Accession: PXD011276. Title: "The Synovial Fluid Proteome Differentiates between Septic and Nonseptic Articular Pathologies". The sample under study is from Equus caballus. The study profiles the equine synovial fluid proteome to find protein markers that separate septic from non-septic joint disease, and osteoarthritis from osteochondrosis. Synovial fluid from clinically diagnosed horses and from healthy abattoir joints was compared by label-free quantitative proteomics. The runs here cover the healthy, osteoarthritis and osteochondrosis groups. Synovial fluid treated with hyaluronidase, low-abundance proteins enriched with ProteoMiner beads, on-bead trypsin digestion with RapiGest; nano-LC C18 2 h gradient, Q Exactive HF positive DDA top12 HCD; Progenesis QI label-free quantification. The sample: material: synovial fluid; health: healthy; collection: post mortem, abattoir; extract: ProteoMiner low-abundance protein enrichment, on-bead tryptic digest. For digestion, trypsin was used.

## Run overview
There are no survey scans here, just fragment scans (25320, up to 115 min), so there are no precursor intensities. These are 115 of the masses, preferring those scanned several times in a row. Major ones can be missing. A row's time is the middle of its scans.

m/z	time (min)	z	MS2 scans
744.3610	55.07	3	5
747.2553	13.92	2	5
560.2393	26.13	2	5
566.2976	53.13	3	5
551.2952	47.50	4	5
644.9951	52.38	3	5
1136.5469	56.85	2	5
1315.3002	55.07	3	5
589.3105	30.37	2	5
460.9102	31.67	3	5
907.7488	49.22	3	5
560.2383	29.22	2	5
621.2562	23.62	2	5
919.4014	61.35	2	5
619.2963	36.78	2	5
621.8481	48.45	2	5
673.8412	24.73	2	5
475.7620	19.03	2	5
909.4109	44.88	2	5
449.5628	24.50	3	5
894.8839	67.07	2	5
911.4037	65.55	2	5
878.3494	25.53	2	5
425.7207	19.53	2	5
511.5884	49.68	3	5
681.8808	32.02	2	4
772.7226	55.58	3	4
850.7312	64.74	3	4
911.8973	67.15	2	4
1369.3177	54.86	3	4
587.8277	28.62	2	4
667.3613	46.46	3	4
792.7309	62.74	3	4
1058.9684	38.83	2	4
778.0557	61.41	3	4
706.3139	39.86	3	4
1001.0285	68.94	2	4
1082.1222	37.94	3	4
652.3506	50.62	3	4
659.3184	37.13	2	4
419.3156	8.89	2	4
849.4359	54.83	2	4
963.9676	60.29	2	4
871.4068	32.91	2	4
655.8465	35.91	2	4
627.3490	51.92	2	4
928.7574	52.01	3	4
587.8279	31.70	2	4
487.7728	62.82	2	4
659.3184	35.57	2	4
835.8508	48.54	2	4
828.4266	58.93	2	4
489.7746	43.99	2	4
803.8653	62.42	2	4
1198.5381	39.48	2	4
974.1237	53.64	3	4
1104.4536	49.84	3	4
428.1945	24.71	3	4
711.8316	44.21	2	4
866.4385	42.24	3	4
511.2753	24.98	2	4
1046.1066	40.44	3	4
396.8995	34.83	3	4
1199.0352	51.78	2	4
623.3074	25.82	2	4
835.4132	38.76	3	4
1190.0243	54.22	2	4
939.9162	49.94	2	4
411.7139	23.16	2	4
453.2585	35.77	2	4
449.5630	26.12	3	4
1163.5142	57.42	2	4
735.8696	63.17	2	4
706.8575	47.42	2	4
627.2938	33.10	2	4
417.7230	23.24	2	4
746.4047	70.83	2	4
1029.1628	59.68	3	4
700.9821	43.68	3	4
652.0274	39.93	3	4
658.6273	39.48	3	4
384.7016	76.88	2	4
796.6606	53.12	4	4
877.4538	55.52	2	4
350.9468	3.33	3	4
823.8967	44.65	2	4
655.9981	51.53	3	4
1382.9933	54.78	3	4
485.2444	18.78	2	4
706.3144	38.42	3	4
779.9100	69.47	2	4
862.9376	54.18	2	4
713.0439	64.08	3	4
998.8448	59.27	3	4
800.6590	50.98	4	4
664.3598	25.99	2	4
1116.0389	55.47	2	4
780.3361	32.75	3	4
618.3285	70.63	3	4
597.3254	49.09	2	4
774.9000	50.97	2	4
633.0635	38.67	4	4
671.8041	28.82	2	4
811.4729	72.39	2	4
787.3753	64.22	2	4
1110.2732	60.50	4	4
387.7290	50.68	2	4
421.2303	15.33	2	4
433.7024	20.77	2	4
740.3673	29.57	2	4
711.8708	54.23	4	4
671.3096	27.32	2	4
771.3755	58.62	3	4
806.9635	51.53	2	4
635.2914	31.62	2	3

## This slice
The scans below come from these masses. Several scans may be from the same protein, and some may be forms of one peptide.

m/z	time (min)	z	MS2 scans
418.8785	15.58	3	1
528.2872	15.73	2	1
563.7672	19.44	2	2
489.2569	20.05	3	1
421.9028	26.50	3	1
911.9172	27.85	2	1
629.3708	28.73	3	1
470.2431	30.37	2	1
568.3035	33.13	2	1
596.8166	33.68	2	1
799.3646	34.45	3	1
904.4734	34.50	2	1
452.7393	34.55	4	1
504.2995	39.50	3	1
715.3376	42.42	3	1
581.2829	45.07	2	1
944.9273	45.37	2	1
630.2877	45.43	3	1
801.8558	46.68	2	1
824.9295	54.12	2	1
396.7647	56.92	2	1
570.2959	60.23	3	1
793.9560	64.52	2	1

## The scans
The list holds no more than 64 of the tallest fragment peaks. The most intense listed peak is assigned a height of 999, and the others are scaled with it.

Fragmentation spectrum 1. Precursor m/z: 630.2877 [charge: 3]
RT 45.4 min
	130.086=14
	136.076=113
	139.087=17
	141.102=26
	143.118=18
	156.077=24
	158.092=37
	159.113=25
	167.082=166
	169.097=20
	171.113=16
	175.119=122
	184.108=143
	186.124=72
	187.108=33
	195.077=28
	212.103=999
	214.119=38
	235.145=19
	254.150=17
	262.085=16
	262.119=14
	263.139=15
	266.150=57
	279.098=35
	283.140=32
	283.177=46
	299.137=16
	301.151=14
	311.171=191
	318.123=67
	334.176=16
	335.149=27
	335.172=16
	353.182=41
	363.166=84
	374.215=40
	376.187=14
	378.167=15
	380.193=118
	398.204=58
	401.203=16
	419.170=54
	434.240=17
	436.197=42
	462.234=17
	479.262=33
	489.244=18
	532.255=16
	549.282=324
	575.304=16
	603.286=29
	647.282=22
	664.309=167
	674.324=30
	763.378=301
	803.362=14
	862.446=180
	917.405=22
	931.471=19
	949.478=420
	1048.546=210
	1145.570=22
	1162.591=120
Identified fragments: 175.119 is y1 +R, 374.215 is y3 +AQ, 489.244 is y4 +D, 603.286 is y5 +N, 674.324 is y6 +A, 803.362 is y7 +E, 917.405 is y9 +GG, 279.098 is b2 +YD, 158.092 is y1-NH3, 136.076 is Imm-Y
Candidates: {"YDYVAVFNGGEANDAQR": "high"}
Protein: Procollagen C-endopeptidase enhancer 2 (PCOLCE2, A0A5F5PKQ8)

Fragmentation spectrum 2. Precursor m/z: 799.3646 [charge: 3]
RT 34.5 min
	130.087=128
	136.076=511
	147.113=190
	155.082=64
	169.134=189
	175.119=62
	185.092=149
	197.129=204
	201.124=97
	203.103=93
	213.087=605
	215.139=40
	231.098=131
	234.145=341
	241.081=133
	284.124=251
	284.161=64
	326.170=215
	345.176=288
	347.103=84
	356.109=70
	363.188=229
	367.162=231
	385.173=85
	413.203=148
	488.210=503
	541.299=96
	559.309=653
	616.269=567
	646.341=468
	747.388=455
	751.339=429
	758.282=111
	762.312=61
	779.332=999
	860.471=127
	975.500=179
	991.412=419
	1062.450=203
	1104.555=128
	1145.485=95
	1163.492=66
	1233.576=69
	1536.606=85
Identified fragments: 147.113 is y1 +K, 234.145 is y2 +S, 363.188 is y3 +E, 559.309 is y5 +PV, 646.341 is y6 +S, 747.388 is y7 +T, 860.471 is y8 +L, 975.500 is y9 +D, 1233.576 is y11 +EE, 488.210 is b4, 616.269 is b5 +Q, 779.332 is b6 +Y, 991.412 is b8 +PD, 1062.450 is b9 +A, 1163.492 is b10 +T, 1536.606 is b13 +EED, 130.087 is y1-NH3, 345.176 is y3-H2O, 541.299 is y5-H2O, 762.312 is b6-NH3, 1145.485 is b10-H2O, 751.339 is a6, 169.134 is internal PV-CO, 185.092 is internal SP, 197.129 is internal PV, 203.103 is internal TE-CO, 213.087 is internal PD, 215.139 is internal LT, 231.098 is internal TE, 284.124 is internal PDA, 284.161 is internal SPV, 326.170 is internal PVE, 385.173 is internal PDAT, 413.203 is internal SPVE, 136.076 is Imm-Y
Candidates: {"RSEDQYPDATEEDLTSPVESK": "very high"}
Protein: Secreted phosphoprotein 1 (SPP1, F7AYC1)

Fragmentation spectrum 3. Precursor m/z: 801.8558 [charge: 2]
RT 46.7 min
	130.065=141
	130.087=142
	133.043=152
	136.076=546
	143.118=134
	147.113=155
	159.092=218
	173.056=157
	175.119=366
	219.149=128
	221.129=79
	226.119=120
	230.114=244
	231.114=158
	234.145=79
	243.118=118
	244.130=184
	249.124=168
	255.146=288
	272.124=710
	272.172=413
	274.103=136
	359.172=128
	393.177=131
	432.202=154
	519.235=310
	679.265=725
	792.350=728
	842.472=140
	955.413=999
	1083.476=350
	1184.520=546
Identified fragments: 175.119 is y1 +R, 272.172 is y2 +P, 432.202 is y3 +C(+57.02), 519.235 is y4 +S, 679.265 is y5 +C(+57.02), 792.350 is y6 +I, 955.413 is y7 +Y, 1083.476 is y8 +Q, 1184.520 is y9 +T, 173.056 is b2 +GD, 272.124 is b3 +V, 255.146 is y2-NH3, 244.130 is a3, 221.129 is internal FT-CO, 230.114 is internal TQ, 231.114 is internal FT-H2O, 249.124 is internal FT, 393.177 is internal TQY, 133.043 is Imm-C(cam), 136.076 is Imm-Y
Candidates: {"GDVFTQYIC(+57.02)SC(+57.02)PR": "very high"}
Protein: Milk fat globule EGF and factor V/VIII domain containing (MFGE8, F7B0S3)

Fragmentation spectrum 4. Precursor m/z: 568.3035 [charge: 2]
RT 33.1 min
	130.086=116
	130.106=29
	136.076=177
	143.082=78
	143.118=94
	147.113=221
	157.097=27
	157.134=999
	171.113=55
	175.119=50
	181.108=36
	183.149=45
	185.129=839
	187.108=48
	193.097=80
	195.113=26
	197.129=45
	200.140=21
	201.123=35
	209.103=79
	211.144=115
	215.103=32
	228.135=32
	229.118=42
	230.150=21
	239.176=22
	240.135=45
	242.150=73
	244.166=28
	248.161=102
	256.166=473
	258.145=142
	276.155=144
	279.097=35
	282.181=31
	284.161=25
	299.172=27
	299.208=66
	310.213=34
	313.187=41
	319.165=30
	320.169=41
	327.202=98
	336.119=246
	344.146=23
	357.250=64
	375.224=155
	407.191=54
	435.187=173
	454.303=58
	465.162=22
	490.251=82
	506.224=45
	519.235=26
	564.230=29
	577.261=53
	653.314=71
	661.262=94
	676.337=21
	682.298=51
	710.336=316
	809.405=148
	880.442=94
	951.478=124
Identified fragments: 147.113 is y1 +K, 276.155 is y2 +E, 375.224 is y3 +V, 490.251 is y4 +D, 653.314 is y5 +Y, 710.336 is y6 +G, 809.405 is y7 +V, 880.442 is y8 +A, 951.478 is y9 +A, 185.129 is b2 +AL, 256.166 is b3 +A, 327.202 is b4 +A, 130.086 is y1-NH3, 258.145 is y2-H2O, 157.134 is a2, 299.208 is a4, 143.082 is internal AA, 143.118 is internal AV-CO, 157.097 is internal VG, 171.113 is internal AV, 187.108 is internal DV-CO, 201.123 is internal VE-CO, 215.103 is internal DV, 228.135 is internal AVG, 229.118 is internal VE, 242.150 is internal AAV, 279.097 is internal YD, 299.172 is internal AAVG, 336.119 is internal GYD, 344.146 is internal DVE, 435.187 is internal VGYD, 136.076 is Imm-Y
Candidates: {"ALAAVGYDVEK": "very high"}
Protein: a variant or close relative of H1.4 linker histone, cluster member (H1-4, A0A3Q2GXE1)

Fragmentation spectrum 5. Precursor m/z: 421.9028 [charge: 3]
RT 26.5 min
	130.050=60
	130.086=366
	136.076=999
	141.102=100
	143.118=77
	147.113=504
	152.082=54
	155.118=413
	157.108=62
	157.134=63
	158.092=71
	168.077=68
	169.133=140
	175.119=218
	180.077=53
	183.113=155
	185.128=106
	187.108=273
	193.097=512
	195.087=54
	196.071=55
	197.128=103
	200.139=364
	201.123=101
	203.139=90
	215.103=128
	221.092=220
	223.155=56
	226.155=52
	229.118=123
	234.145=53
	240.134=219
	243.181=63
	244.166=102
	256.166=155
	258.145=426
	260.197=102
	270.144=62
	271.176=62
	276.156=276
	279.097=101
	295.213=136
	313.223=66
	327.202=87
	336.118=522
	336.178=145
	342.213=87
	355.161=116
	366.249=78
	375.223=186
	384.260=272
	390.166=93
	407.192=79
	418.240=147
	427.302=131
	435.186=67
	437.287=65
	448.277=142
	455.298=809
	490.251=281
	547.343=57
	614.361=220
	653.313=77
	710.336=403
Relative to scan 4, the neutral mass is about 128.09 Da heavier. Recurring here: that scan's y1, y2, y3, y4, y5 and y6. Moved by the same mass: that scan's b2 to 313.223 (b3 here), b3 to 384.260 (b4 here), b4 to 455.298 (b5 here).
Identified fragments: 147.113 is y1 +K, 276.156 is y2 +E, 375.223 is y3 +V, 490.251 is y4 +D, 653.313 is y5 +Y, 710.336 is y6 +G, 200.139 is b2 +KA, 313.223 is b3 +L, 384.260 is b4 +A, 455.298 is b5 +A, 130.086 is y1-NH3, 258.145 is y2-H2O, 183.113 is b2-NH3, 295.213 is b3-H2O, 366.249 is b4-H2O, 437.287 is b5-H2O, 427.302 is a5, 157.134 is internal AL-CO, 185.128 is internal AL, 187.108 is internal DV-CO, 193.097 is internal GY-CO, 201.123 is internal VE-CO, 215.103 is internal DV, 221.092 is internal GY, 229.118 is internal VE, 256.166 is internal ALA, 279.097 is internal YD, 327.202 is internal ALAA, 336.118 is internal GYD, 435.186 is internal VGYD, 136.076 is Imm-Y
Candidates: {"KALAAVGYDVEK": "very high"}
Protein: a variant or close relative of H1.4 linker histone, cluster member (H1-4, A0A3Q2GXE1)

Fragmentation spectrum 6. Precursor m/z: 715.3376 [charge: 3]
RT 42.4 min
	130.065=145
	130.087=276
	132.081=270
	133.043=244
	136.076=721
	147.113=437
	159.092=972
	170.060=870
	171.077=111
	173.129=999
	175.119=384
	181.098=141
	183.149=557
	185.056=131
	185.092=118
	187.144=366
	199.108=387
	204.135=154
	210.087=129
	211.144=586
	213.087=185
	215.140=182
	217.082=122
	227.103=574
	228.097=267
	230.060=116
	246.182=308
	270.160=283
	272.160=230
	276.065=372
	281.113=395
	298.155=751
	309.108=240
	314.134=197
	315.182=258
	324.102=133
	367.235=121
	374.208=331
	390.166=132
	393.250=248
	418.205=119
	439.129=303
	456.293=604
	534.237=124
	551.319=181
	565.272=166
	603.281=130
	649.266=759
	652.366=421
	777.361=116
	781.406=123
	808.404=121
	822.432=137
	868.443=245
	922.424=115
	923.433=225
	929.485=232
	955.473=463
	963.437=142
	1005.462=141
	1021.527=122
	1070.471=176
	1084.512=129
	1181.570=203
Identified fragments: 147.113 is y1 +K, 246.182 is y2 +V, 393.250 is y3 +F, 551.319 is y5 +SA, 652.366 is y6 +T, 781.406 is y7 +E, 868.443 is y8 +S, 955.473 is y9 +S, 1084.512 is y10 +E, 1181.570 is y11 +P, 315.182 is b2 +WK, 963.437 is b7, 130.087 is y1-NH3, 298.155 is b2-NH3, 314.134 is internal PES, 374.208 is internal PLY, 439.129 is internal YC(+57.02)D, 534.237 is internal PLYC(+57.02), 649.266 is internal PLYC(+57.02)D, 133.043 is Imm-C(cam), 136.076 is Imm-Y, 159.092 is Imm-W
Candidates: {"WKPLYC(+57.02)DPESSETSAFVK": "very high"}
Protein: Carboxypeptidase (SCPEP1, F7ACF3)

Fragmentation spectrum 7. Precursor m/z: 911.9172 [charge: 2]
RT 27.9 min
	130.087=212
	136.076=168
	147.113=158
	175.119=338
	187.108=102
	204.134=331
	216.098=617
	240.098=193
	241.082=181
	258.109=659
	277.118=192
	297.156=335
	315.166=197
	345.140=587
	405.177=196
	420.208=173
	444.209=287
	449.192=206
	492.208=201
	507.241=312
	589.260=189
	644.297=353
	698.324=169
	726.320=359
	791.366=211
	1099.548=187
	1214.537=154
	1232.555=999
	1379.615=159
Identified fragments: 147.113 is y1 +K, 204.134 is y2 +G, 420.208 is y4 +SE, 507.241 is y5 +S, 644.297 is y6 +H, 791.366 is y7 +F, 1232.555 is y11, 1379.615 is y12 +F, 187.108 is b2 +VS, 315.166 is b3 +Q, 444.209 is b4 +E, 130.087 is y1-NH3, 1214.537 is y11-H2O, 297.156 is b3-H2O, 216.098 is internal SQ, 240.098 is internal QE-H2O, 258.109 is internal QE, 277.118 is internal EF, 345.140 is internal SQE, 405.177 is internal QEF, 492.208 is internal SQEF, 589.260 is internal PSQEF, 726.320 is internal PSQEFH
Candidates: {"VSQEFPSQEFHSSEGK": "very high"}
Protein: Secreted phosphoprotein 1 (SPP1, F7AYC1)

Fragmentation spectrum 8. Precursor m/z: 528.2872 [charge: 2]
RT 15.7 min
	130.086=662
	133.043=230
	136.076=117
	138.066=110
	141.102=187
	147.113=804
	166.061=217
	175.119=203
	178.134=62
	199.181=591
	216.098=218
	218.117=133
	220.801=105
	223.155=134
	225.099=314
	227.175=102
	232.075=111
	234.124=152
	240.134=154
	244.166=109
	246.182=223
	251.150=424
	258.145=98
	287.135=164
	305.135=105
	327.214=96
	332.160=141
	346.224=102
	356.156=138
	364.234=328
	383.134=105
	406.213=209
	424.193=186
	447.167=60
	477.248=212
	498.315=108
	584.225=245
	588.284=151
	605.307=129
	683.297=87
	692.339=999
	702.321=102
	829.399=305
Identified fragments: 147.113 is y1 +K, 692.339 is y6, 251.150 is b2 +HL, 364.234 is b3 +L, 240.134 is b4++ +D, 130.086 is y1-NH3, 346.224 is b3-H2O, 223.155 is a2, 133.043 is Imm-C(cam)
Candidates: {"HLLDAC(+57.02)KAK": "high"}
Protein: Ankyrin repeat domain 34C (ANKRD34C, F6R3L8)

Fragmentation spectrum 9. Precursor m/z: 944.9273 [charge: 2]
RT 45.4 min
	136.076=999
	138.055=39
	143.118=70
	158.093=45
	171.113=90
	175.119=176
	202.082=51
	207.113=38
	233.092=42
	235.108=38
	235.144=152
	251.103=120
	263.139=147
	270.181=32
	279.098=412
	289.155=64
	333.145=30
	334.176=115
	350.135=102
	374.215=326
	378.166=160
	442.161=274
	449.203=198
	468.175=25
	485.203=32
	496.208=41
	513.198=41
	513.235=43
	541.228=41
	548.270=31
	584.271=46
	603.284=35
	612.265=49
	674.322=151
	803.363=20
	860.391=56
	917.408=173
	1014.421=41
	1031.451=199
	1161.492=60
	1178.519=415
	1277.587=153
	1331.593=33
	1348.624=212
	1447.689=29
Same neutral mass as scan 1, in a different charge state and at about the same time. Recurring here: scan 1's b2, y1, y3, y5, y6, y7 and y9.
Identified fragments: 175.119 is y1 +R, 374.215 is y3 +AQ, 603.284 is y5 +ND, 674.322 is y6 +A, 803.363 is y7 +E, 860.391 is y8 +G, 917.408 is y9 +G, 1031.451 is y10 +N, 1178.519 is y11 +F, 1277.587 is y12 +V, 1348.624 is y13 +A, 1447.689 is y14 +V, 279.098 is b2 +YD, 442.161 is b3 +Y, 541.228 is b4 +V, 612.265 is b5 +A, 158.093 is y1-NH3, 1014.421 is y10-NH3, 1161.492 is y11-NH3, 1331.593 is y13-NH3, 251.103 is a2, 513.235 is a4, 584.271 is a5, 143.118 is internal VA-CO, 171.113 is internal VA, 235.144 is internal YV-CO, 263.139 is internal YV, 270.181 is internal VAV, 334.176 is internal YVA, 378.166 is internal DYV, 449.203 is internal DYVA, 136.076 is Imm-Y
Candidates: {"YDYVAVFNGGEANDAQR": "very high"}
Protein: Procollagen C-endopeptidase enhancer 2 (PCOLCE2, A0A5F5PKQ8)

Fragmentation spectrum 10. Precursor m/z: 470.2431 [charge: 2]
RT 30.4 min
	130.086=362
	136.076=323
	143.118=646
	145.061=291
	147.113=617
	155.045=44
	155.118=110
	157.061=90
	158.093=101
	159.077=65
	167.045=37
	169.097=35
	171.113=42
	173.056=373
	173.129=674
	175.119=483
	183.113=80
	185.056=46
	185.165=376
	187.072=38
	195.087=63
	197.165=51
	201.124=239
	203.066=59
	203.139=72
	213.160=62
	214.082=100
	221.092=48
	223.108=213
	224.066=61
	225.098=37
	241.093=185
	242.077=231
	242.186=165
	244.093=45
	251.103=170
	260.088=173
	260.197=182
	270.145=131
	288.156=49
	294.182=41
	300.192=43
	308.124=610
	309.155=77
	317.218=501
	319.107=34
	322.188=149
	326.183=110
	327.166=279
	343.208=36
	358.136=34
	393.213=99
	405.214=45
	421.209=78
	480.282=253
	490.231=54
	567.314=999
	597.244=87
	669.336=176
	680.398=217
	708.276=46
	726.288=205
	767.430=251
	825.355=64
Identified fragments: 147.113 is y1 +K, 260.197 is y2 +L, 317.218 is y3 +G, 480.282 is y4 +Y, 567.314 is y5 +S, 680.398 is y6 +L, 767.430 is y7 +S, 173.056 is b2 +GD, 260.088 is b3 +S, 130.086 is y1-NH3, 242.186 is y2-H2O, 300.192 is y3-NH3, 155.045 is b2-H2O, 242.077 is b3-H2O, 145.061 is a2, 143.118 is internal GL-CO, 171.113 is internal GL, 173.129 is internal SL-CO, 183.113 is internal SL-H2O, 185.056 is internal DS-H2O, 201.124 is internal SL, 203.066 is internal DS, 221.092 is internal YG, 223.108 is internal SY-CO, 251.103 is internal SY, 270.145 is internal SLS-H2O, 288.156 is internal SLS, 308.124 is internal SYG, 421.209 is internal LSYG, 136.076 is Imm-Y
Candidates: {"GDSLSYGLK": "very high"}
Protein: Secreted phosphoprotein 1 (SPP1, F7AYC1)

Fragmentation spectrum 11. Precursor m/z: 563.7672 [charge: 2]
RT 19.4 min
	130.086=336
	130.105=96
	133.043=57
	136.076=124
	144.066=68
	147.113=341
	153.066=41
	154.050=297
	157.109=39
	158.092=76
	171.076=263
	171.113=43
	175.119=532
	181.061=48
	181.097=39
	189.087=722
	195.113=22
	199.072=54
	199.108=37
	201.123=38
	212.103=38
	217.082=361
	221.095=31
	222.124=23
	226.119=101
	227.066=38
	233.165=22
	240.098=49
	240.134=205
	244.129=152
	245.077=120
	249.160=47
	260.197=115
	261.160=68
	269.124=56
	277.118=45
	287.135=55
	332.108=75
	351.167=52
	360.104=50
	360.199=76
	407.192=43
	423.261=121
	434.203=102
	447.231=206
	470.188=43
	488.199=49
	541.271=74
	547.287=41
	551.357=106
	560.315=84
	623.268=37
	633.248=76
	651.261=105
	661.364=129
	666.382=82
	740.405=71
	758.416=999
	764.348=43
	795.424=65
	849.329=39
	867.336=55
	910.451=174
Identified fragments: 147.113 is y1 +K, 260.197 is y2 +L, 423.261 is y3 +Y, 551.357 is y4 +K, 666.382 is y5 +D, 795.424 is y6 +E, 910.451 is y7 +D, 217.082 is b2 +SE, 332.108 is b3 +D, 867.336 is b7, 130.086 is y1-NH3, 199.072 is b2-H2O, 849.329 is b7-H2O, 189.087 is a2, 360.104 is internal DED, 407.192 is internal DKY, 488.199 is internal DEDK, 136.076 is Imm-Y
Candidates: {"SEDEDKYLK": "very high"}
Protein: Secreted phosphoprotein 1 (SPP1, F7AYC1)

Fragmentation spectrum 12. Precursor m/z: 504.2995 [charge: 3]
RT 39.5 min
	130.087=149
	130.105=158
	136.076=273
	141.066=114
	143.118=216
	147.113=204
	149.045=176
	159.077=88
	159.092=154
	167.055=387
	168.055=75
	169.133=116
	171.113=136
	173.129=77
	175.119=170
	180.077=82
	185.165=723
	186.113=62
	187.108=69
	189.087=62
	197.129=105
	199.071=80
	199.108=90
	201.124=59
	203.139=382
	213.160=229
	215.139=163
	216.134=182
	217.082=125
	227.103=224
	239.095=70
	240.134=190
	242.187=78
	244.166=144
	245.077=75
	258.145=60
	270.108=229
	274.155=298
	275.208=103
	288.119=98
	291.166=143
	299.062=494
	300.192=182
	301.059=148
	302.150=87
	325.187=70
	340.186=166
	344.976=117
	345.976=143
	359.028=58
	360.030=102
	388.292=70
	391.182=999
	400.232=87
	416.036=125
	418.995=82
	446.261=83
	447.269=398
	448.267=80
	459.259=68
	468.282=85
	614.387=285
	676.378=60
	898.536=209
Identified fragments: 147.113 is y1 +K, 275.208 is y2 +K, 388.292 is y3 +L, 614.387 is y5 +PE, 898.536 is y8 +GNL, 213.160 is b2 +VI, 130.087 is y1-NH3, 185.165 is a2
Candidates: {"VIASELGNLPELKK": "high"}
Protein: Leucine--tRNA ligase, cytoplasmic (LARS1, A0A9L0TVJ4)

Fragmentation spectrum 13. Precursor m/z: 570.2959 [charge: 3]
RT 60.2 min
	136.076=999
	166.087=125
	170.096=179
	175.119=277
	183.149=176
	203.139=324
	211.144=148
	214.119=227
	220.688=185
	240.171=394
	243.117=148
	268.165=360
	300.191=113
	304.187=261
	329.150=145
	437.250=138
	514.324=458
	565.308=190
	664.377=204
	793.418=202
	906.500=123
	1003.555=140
Identified fragments: 175.119 is y1 +R, 437.250 is y3 +YV, 565.308 is y4 +Q, 664.377 is y5 +V, 793.418 is y6 +E, 906.500 is y7 +L, 1003.555 is y8 +P, 214.119 is b2 +VN, 183.149 is internal PL-CO, 211.144 is internal PL, 136.076 is Imm-Y
Candidates: {"VNMFDVPLEVQYVR": "very high"}
Protein: Milk fat globule EGF and factor V/VIII domain containing (MFGE8, F7B0S3)

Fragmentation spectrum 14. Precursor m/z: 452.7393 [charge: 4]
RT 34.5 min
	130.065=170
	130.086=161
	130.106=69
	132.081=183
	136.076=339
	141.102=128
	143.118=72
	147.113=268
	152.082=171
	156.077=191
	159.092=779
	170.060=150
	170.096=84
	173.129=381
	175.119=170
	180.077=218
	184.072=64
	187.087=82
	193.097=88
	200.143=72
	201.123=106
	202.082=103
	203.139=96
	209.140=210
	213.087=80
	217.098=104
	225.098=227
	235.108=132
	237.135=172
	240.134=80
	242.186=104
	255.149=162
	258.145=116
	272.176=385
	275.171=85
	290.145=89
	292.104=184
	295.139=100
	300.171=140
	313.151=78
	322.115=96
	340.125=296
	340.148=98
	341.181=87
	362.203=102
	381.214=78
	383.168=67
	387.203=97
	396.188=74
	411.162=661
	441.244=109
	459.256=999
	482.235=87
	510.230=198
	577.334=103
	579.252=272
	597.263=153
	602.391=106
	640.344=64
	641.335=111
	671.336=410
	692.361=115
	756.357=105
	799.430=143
Identified fragments: 147.113 is y1 +K, 275.171 is y2 +Q, 362.203 is y3 +S, 459.256 is y4 +P, 671.336 is y6 +PD, 799.430 is y7 +K, 225.098 is b2 +HS, 340.125 is b3 +D, 411.162 is b4 +A, 510.230 is b5 +V, 597.263 is b6 +S, 130.086 is y1-NH3, 258.145 is y2-NH3, 441.244 is y4-H2O, 322.115 is b3-H2O, 579.252 is b6-H2O, 383.168 is a4, 482.235 is a5, 173.129 is internal SI-CO, 201.123 is internal SI, 213.087 is internal PD, 242.186 is internal LK, 272.176 is internal IW-CO, 295.139 is internal PSQ-H2O, 300.171 is internal IW, 313.151 is internal PSQ, 341.181 is internal KPD, 387.203 is internal SIW, 159.092 is Imm-W
Candidates: {"HSDAVSIWLKPDPSQK": "very high"}
Protein: Secreted phosphoprotein 1 (SPP1, F7AYC1)

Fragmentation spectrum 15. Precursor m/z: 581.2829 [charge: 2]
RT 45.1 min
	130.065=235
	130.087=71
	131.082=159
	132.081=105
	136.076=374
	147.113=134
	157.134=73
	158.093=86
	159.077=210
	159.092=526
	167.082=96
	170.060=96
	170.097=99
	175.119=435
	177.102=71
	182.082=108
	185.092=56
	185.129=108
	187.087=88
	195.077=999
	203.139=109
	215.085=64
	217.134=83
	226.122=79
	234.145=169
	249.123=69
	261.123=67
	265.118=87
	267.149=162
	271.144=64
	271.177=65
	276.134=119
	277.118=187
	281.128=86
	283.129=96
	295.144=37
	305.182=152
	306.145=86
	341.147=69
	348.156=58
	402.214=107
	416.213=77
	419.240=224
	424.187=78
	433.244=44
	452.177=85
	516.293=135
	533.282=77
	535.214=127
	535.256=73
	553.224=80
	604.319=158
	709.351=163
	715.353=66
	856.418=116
Identified fragments: 147.113 is y1 +K, 234.145 is y2 +S, 305.182 is y3 +A, 433.244 is y4 +Q, 709.351 is y6 +EF, 856.418 is y7 +F, 159.077 is b2 +TG, 306.145 is b3 +F, 130.087 is y1-NH3, 416.213 is y4-NH3, 131.082 is a2
Candidates: {"TGFFEFQASK": "very high"}
Protein: Leucine--tRNA ligase, cytoplasmic (LARS1, A0A9L0TVJ4)

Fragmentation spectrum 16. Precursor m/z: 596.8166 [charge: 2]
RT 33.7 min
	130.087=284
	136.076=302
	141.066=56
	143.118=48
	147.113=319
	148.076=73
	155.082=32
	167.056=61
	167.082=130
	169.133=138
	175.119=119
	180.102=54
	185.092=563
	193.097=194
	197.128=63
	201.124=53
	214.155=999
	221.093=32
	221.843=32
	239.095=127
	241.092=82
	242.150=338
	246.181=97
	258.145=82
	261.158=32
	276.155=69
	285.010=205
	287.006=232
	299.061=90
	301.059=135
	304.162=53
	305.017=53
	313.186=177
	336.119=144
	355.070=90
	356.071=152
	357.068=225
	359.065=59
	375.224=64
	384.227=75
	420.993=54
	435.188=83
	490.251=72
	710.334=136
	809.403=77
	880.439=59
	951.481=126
Compared with scan 4, this peptide measures about 57.03 Da heavier. Recurring here: scan 4's y1, y2, y3, y4, y6, y7, y8 and y9. Moved by the same mass: that scan's b2 to 242.150, b3 to 313.186, b4 to 384.227.
Identified fragments: 147.113 is y1 +K, 276.155 is y2 +E, 375.224 is y3 +V, 490.251 is y4 +D, 710.334 is y6 +GY, 809.403 is y7 +V, 880.439 is y8 +A, 951.481 is y9 +A, 242.150 is b2 +(+57.02)-AL, 313.186 is b3 +A, 384.227 is b4 +A, 130.087 is y1-NH3, 258.145 is y2-H2O, 214.155 is a2, 193.097 is internal GY-CO, 221.093 is internal GY, 336.119 is internal GYD, 435.188 is internal VGYD, 136.076 is Imm-Y
Candidates: {"(+57.02)-ALAAVGYDVEK": "moderate"}
Protein: a variant or close relative of H1.4 linker histone, cluster member (H1-4, A0A3Q2GXE1), if the peptide is right

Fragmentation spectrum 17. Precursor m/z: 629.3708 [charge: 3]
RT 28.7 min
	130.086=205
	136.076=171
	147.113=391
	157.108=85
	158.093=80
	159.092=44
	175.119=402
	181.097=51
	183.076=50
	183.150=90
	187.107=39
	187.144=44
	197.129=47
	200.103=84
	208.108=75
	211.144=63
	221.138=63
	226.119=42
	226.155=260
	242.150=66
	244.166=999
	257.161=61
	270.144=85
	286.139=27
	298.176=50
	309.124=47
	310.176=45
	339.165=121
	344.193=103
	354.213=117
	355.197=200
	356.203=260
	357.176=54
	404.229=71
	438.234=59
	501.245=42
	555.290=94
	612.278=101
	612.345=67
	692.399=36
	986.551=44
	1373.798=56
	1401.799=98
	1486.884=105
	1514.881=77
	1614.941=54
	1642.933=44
Identified fragments: 147.113 is y1 +K, 244.166 is y2 +P, 200.103 is b2 +AQ, 356.203 is b3 +R, 1401.799 is b13, 1514.881 is b14 +I, 1642.933 is b15 +Q, 130.086 is y1-NH3, 226.155 is y2-H2O, 354.213 is y3-H2O, 355.197 is y3-NH3, 183.076 is b2-NH3, 986.551 is b9-NH3, 692.399 is b13-H2O++, 1373.798 is a13, 1486.884 is a14, 1614.941 is a15, 183.150 is internal PL-CO, 211.144 is internal PL, 226.119 is internal QP, 242.150 is internal IQ, 298.176 is internal PLS
Candidates: {"AQRPPRPLSPISTIQPK": "high"}
Protein: TNF receptor associated factor 2 (TRAF2, A0A9L0R9Q4)

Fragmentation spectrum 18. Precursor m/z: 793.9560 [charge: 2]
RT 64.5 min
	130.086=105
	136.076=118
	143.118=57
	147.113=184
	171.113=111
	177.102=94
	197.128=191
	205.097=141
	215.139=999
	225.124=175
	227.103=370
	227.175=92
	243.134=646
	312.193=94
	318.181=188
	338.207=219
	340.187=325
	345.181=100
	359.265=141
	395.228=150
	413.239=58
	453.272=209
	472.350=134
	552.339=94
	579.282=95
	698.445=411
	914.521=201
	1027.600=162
Identified fragments: 147.113 is y1 +K, 359.265 is y3 +LV, 472.350 is y4 +I, 698.445 is y6 +PE, 914.521 is y8 +SE, 1027.600 is y9 +L, 243.134 is b2 +EL, 413.239 is b4 +IG, 130.086 is y1-NH3, 225.124 is b2-H2O, 338.207 is b3-H2O, 395.228 is b4-H2O, 215.139 is a2, 143.118 is internal IG-CO, 171.113 is internal IG, 177.102 is internal GF-CO, 205.097 is internal GF, 227.103 is internal EP, 227.175 is internal LI, 318.181 is internal IGF, 340.187 is internal PEI, 453.272 is internal PEIL, 552.339 is internal PEILV
Candidates: {"ELIGFLSEPEILVK": "very high"}
Protein: RAB7A interacting MON1-CCZ1 complex subunit 1 (RIMOC1, A0A9L0S4J3)

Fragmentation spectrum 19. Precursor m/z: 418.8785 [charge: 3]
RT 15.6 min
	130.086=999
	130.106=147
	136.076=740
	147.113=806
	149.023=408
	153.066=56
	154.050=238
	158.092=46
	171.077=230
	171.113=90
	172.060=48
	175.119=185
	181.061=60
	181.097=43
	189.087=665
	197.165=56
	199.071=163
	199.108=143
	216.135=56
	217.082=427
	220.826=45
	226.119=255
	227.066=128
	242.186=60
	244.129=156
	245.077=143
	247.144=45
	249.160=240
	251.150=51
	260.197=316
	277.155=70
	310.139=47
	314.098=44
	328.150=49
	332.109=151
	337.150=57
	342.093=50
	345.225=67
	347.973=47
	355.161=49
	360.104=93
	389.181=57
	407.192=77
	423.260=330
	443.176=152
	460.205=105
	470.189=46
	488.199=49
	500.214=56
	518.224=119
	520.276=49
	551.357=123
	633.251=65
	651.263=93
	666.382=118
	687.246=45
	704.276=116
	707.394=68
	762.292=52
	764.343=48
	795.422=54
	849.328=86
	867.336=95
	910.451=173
Against scan 11, this peptide measures about 128.09 Da heavier. Shared peaks include that scan's y1, y2, y3, y4, y5, y6 and y7. Shifted by that mass: that scan's b3 to 460.205 (b4 here).
Identified fragments: 147.113 is y1 +K, 260.197 is y2 +L, 423.260 is y3 +Y, 551.357 is y4 +K, 666.382 is y5 +D, 795.422 is y6 +E, 910.451 is y7 +D, 216.135 is b2 +KS, 460.205 is b4 +ED, 704.276 is b6 +ED, 130.086 is y1-NH3, 242.186 is y2-H2O, 199.108 is b2-NH3, 328.150 is b3-NH3, 443.176 is b4-NH3, 687.246 is b6-NH3, 189.087 is internal SE-CO, 199.071 is internal SE-H2O, 217.082 is internal SE, 227.066 is internal ED-H2O, 244.129 is internal DK, 245.077 is internal ED, 249.160 is internal YL-CO, 277.155 is internal YL, 314.098 is internal SED-H2O, 332.109 is internal SED, 342.093 is internal DED-H2O, 360.104 is internal DED, 407.192 is internal DKY, 488.199 is internal DEDK, 520.276 is internal DKYL, 136.076 is Imm-Y
Candidates: {"KSEDEDKYLK": "very high"}
Protein: Secreted phosphoprotein 1 (SPP1, F7AYC1)

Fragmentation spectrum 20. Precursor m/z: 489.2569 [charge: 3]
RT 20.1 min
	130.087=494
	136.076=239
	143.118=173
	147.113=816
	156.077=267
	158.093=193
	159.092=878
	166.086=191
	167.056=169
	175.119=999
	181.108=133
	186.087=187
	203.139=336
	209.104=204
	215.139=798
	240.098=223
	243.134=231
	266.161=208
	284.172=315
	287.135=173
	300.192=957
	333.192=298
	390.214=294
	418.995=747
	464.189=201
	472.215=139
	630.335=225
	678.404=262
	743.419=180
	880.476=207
Identified fragments: 147.113 is y1 +K, 284.172 is y2 +H, 630.335 is y5 +FQA, 743.419 is y6 +L, 880.476 is y7 +H, 243.134 is b2 +IE, 130.087 is y1-NH3, 266.161 is y2-H2O, 215.139 is a2
Candidates: {"IEQSQHLFQAHK": "very high"}
Protein: ADP ribosylation factor interacting protein 1 (ARFIP1, A0A9L0SPK4)

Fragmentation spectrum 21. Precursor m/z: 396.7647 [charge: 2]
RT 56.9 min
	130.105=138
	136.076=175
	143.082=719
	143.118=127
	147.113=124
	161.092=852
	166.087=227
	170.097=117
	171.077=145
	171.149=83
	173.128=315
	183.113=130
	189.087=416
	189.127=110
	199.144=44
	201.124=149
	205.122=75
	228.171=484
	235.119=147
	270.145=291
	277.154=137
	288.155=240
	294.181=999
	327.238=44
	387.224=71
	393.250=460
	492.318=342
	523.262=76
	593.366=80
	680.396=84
Identified fragments: nothing assigned
Candidates: unidentified

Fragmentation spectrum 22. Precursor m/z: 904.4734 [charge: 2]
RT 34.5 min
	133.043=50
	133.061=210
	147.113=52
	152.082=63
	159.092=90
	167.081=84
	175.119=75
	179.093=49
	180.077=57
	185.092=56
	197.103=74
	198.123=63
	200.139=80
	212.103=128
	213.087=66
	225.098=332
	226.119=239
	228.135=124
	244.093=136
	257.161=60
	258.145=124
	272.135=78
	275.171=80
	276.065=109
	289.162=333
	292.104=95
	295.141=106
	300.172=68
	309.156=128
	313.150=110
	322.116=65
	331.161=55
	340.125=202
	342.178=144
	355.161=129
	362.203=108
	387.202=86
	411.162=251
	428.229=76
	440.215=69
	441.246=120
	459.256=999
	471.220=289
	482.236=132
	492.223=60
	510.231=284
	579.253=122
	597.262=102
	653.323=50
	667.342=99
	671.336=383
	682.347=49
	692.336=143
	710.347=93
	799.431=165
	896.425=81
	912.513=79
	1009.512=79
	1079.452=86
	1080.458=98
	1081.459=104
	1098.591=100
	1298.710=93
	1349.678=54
The same neutral mass as scan 14, at another charge and at about the same time. Shared peaks include scan 14's b5, b6, y1, y2, y3, y4, y6 and y7.
Identified fragments: 147.113 is y1 +K, 275.171 is y2 +Q, 362.203 is y3 +S, 459.256 is y4 +P, 671.336 is y6 +PD, 799.431 is y7 +K, 912.513 is y8 +L, 1098.591 is y9 +W, 1298.710 is y11 +SI, 225.098 is b2 +HS, 340.125 is b3 +D, 411.162 is b4 +A, 510.231 is b5 +V, 597.262 is b6 +S, 710.347 is b7 +I, 896.425 is b8 +W, 1009.512 is b9 +L, 1349.678 is b12 +KPD, 257.161 is y2-H2O, 258.145 is y2-NH3, 441.246 is y4-H2O, 653.323 is y6-H2O, 322.116 is b3-H2O, 492.223 is b5-H2O, 579.253 is b6-H2O, 692.336 is b7-H2O, 197.103 is a2, 482.236 is a5, 682.347 is a7, 167.081 is internal PS-H2O, 185.092 is internal PS, 213.087 is internal PD, 295.141 is internal PSQ-H2O, 300.172 is internal IW, 313.150 is internal PSQ, 387.202 is internal SIW, 159.092 is Imm-W
Candidates: {"HSDAVSIWLKPDPSQK": "very high"}
Protein: Secreted phosphoprotein 1 (SPP1, F7AYC1)

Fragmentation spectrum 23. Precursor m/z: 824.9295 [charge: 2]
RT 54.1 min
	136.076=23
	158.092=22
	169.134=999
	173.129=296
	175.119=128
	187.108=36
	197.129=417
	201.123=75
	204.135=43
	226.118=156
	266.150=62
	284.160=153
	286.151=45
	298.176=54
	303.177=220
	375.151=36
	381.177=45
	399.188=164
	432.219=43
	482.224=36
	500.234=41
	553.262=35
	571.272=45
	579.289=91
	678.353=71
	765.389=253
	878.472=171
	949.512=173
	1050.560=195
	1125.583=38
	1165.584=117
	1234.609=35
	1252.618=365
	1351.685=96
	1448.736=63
Identified fragments: 175.119 is y1 +R, 303.177 is y2 +Q, 432.219 is y3 +E, 579.289 is y4 +F, 678.353 is y5 +V, 765.389 is y6 +S, 878.472 is y7 +L, 949.512 is y8 +A, 1050.560 is y9 +T, 1165.584 is y10 +D, 1252.618 is y11 +S, 1351.685 is y12 +V, 1448.736 is y13 +P, 201.123 is b2 +SL, 298.176 is b3 +P, 158.092 is y1-NH3, 286.151 is y2-NH3, 1234.609 is y11-H2O, 173.129 is a2, 169.134 is internal PV-CO, 187.108 is internal VS, 197.129 is internal PV, 266.150 is internal PVS-H2O, 284.160 is internal PVS, 375.151 is internal SDTA, 399.188 is internal PVSD, 500.234 is internal PVSDT, 571.272 is internal PVSDTA
Candidates: {"SLPVSDTALSVFEQR": "very high"}
Protein: TNF receptor associated factor 2 (TRAF2, A0A9L0R9Q4)

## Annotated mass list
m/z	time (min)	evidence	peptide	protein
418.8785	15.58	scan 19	KSEDEDKYLK	SPP1
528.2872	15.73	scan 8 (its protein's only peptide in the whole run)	HLLDAC(+57.02)KAK	ANKRD34C (rests on one peptide)
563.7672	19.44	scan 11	SEDEDKYLK	SPP1
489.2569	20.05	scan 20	IEQSQHLFQAHK	ARFIP1
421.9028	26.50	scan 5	KALAAVGYDVEK	a variant or close relative of H1-4
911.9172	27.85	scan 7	VSQEFPSQEFHSSEGK	SPP1
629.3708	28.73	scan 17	AQRPPRPLSPISTIQPK	TRAF2
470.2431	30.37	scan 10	GDSLSYGLK	SPP1
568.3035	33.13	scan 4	ALAAVGYDVEK	a variant or close relative of H1-4
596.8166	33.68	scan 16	(+57.02)-ALAAVGYDVEK (uncertain)	a variant or close relative of H1-4, if the peptide is right
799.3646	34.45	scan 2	RSEDQYPDATEEDLTSPVESK	SPP1
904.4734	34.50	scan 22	HSDAVSIWLKPDPSQK	SPP1
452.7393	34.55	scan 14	HSDAVSIWLKPDPSQK	SPP1
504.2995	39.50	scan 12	VIASELGNLPELKK	LARS1
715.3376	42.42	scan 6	WKPLYC(+57.02)DPESSETSAFVK	SCPEP1
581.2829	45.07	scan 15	TGFFEFQASK	LARS1
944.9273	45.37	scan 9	YDYVAVFNGGEANDAQR	PCOLCE2
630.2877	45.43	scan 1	YDYVAVFNGGEANDAQR	PCOLCE2
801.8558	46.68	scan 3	GDVFTQYIC(+57.02)SC(+57.02)PR	MFGE8
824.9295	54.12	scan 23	SLPVSDTALSVFEQR	TRAF2
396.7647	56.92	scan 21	unknown	-
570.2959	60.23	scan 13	VNMFDVPLEVQYVR	MFGE8
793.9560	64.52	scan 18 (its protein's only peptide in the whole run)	ELIGFLSEPEILVK	RIMOC1 (rests on one peptide)

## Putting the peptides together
- Scans 2, 7, 10, 11, 14, 19 and 22: 6 peptides of Secreted phosphoprotein 1 (SPP1, F7AYC1). These scans cover residues 36-51, 159-167, 175-195, 268-283 and 289-298 of its 313 residues.
- Scans 3 and 13: 2 peptides of Milk fat globule EGF and factor V/VIII domain containing (MFGE8, F7B0S3). These scans cover residues 161-173 and 308-321 of its 503 residues.
- Scans 4 and 5: 2 peptides of H1.4 linker histone, cluster member (H1-4, A0A3Q2GXE1) or of its close relatives. Scan 16 may belong here too.
- Scans 12 and 15: 2 peptides of Leucine--tRNA ligase, cytoplasmic (LARS1, A0A9L0TVJ4). These scans cover residues 839-848 and 987-1000 of its 1192 residues.
- Scans 17 and 23: 2 peptides of TNF receptor associated factor 2 (TRAF2, A0A9L0R9Q4). These scans cover residues 126-142 and 257-271 of its 332 residues.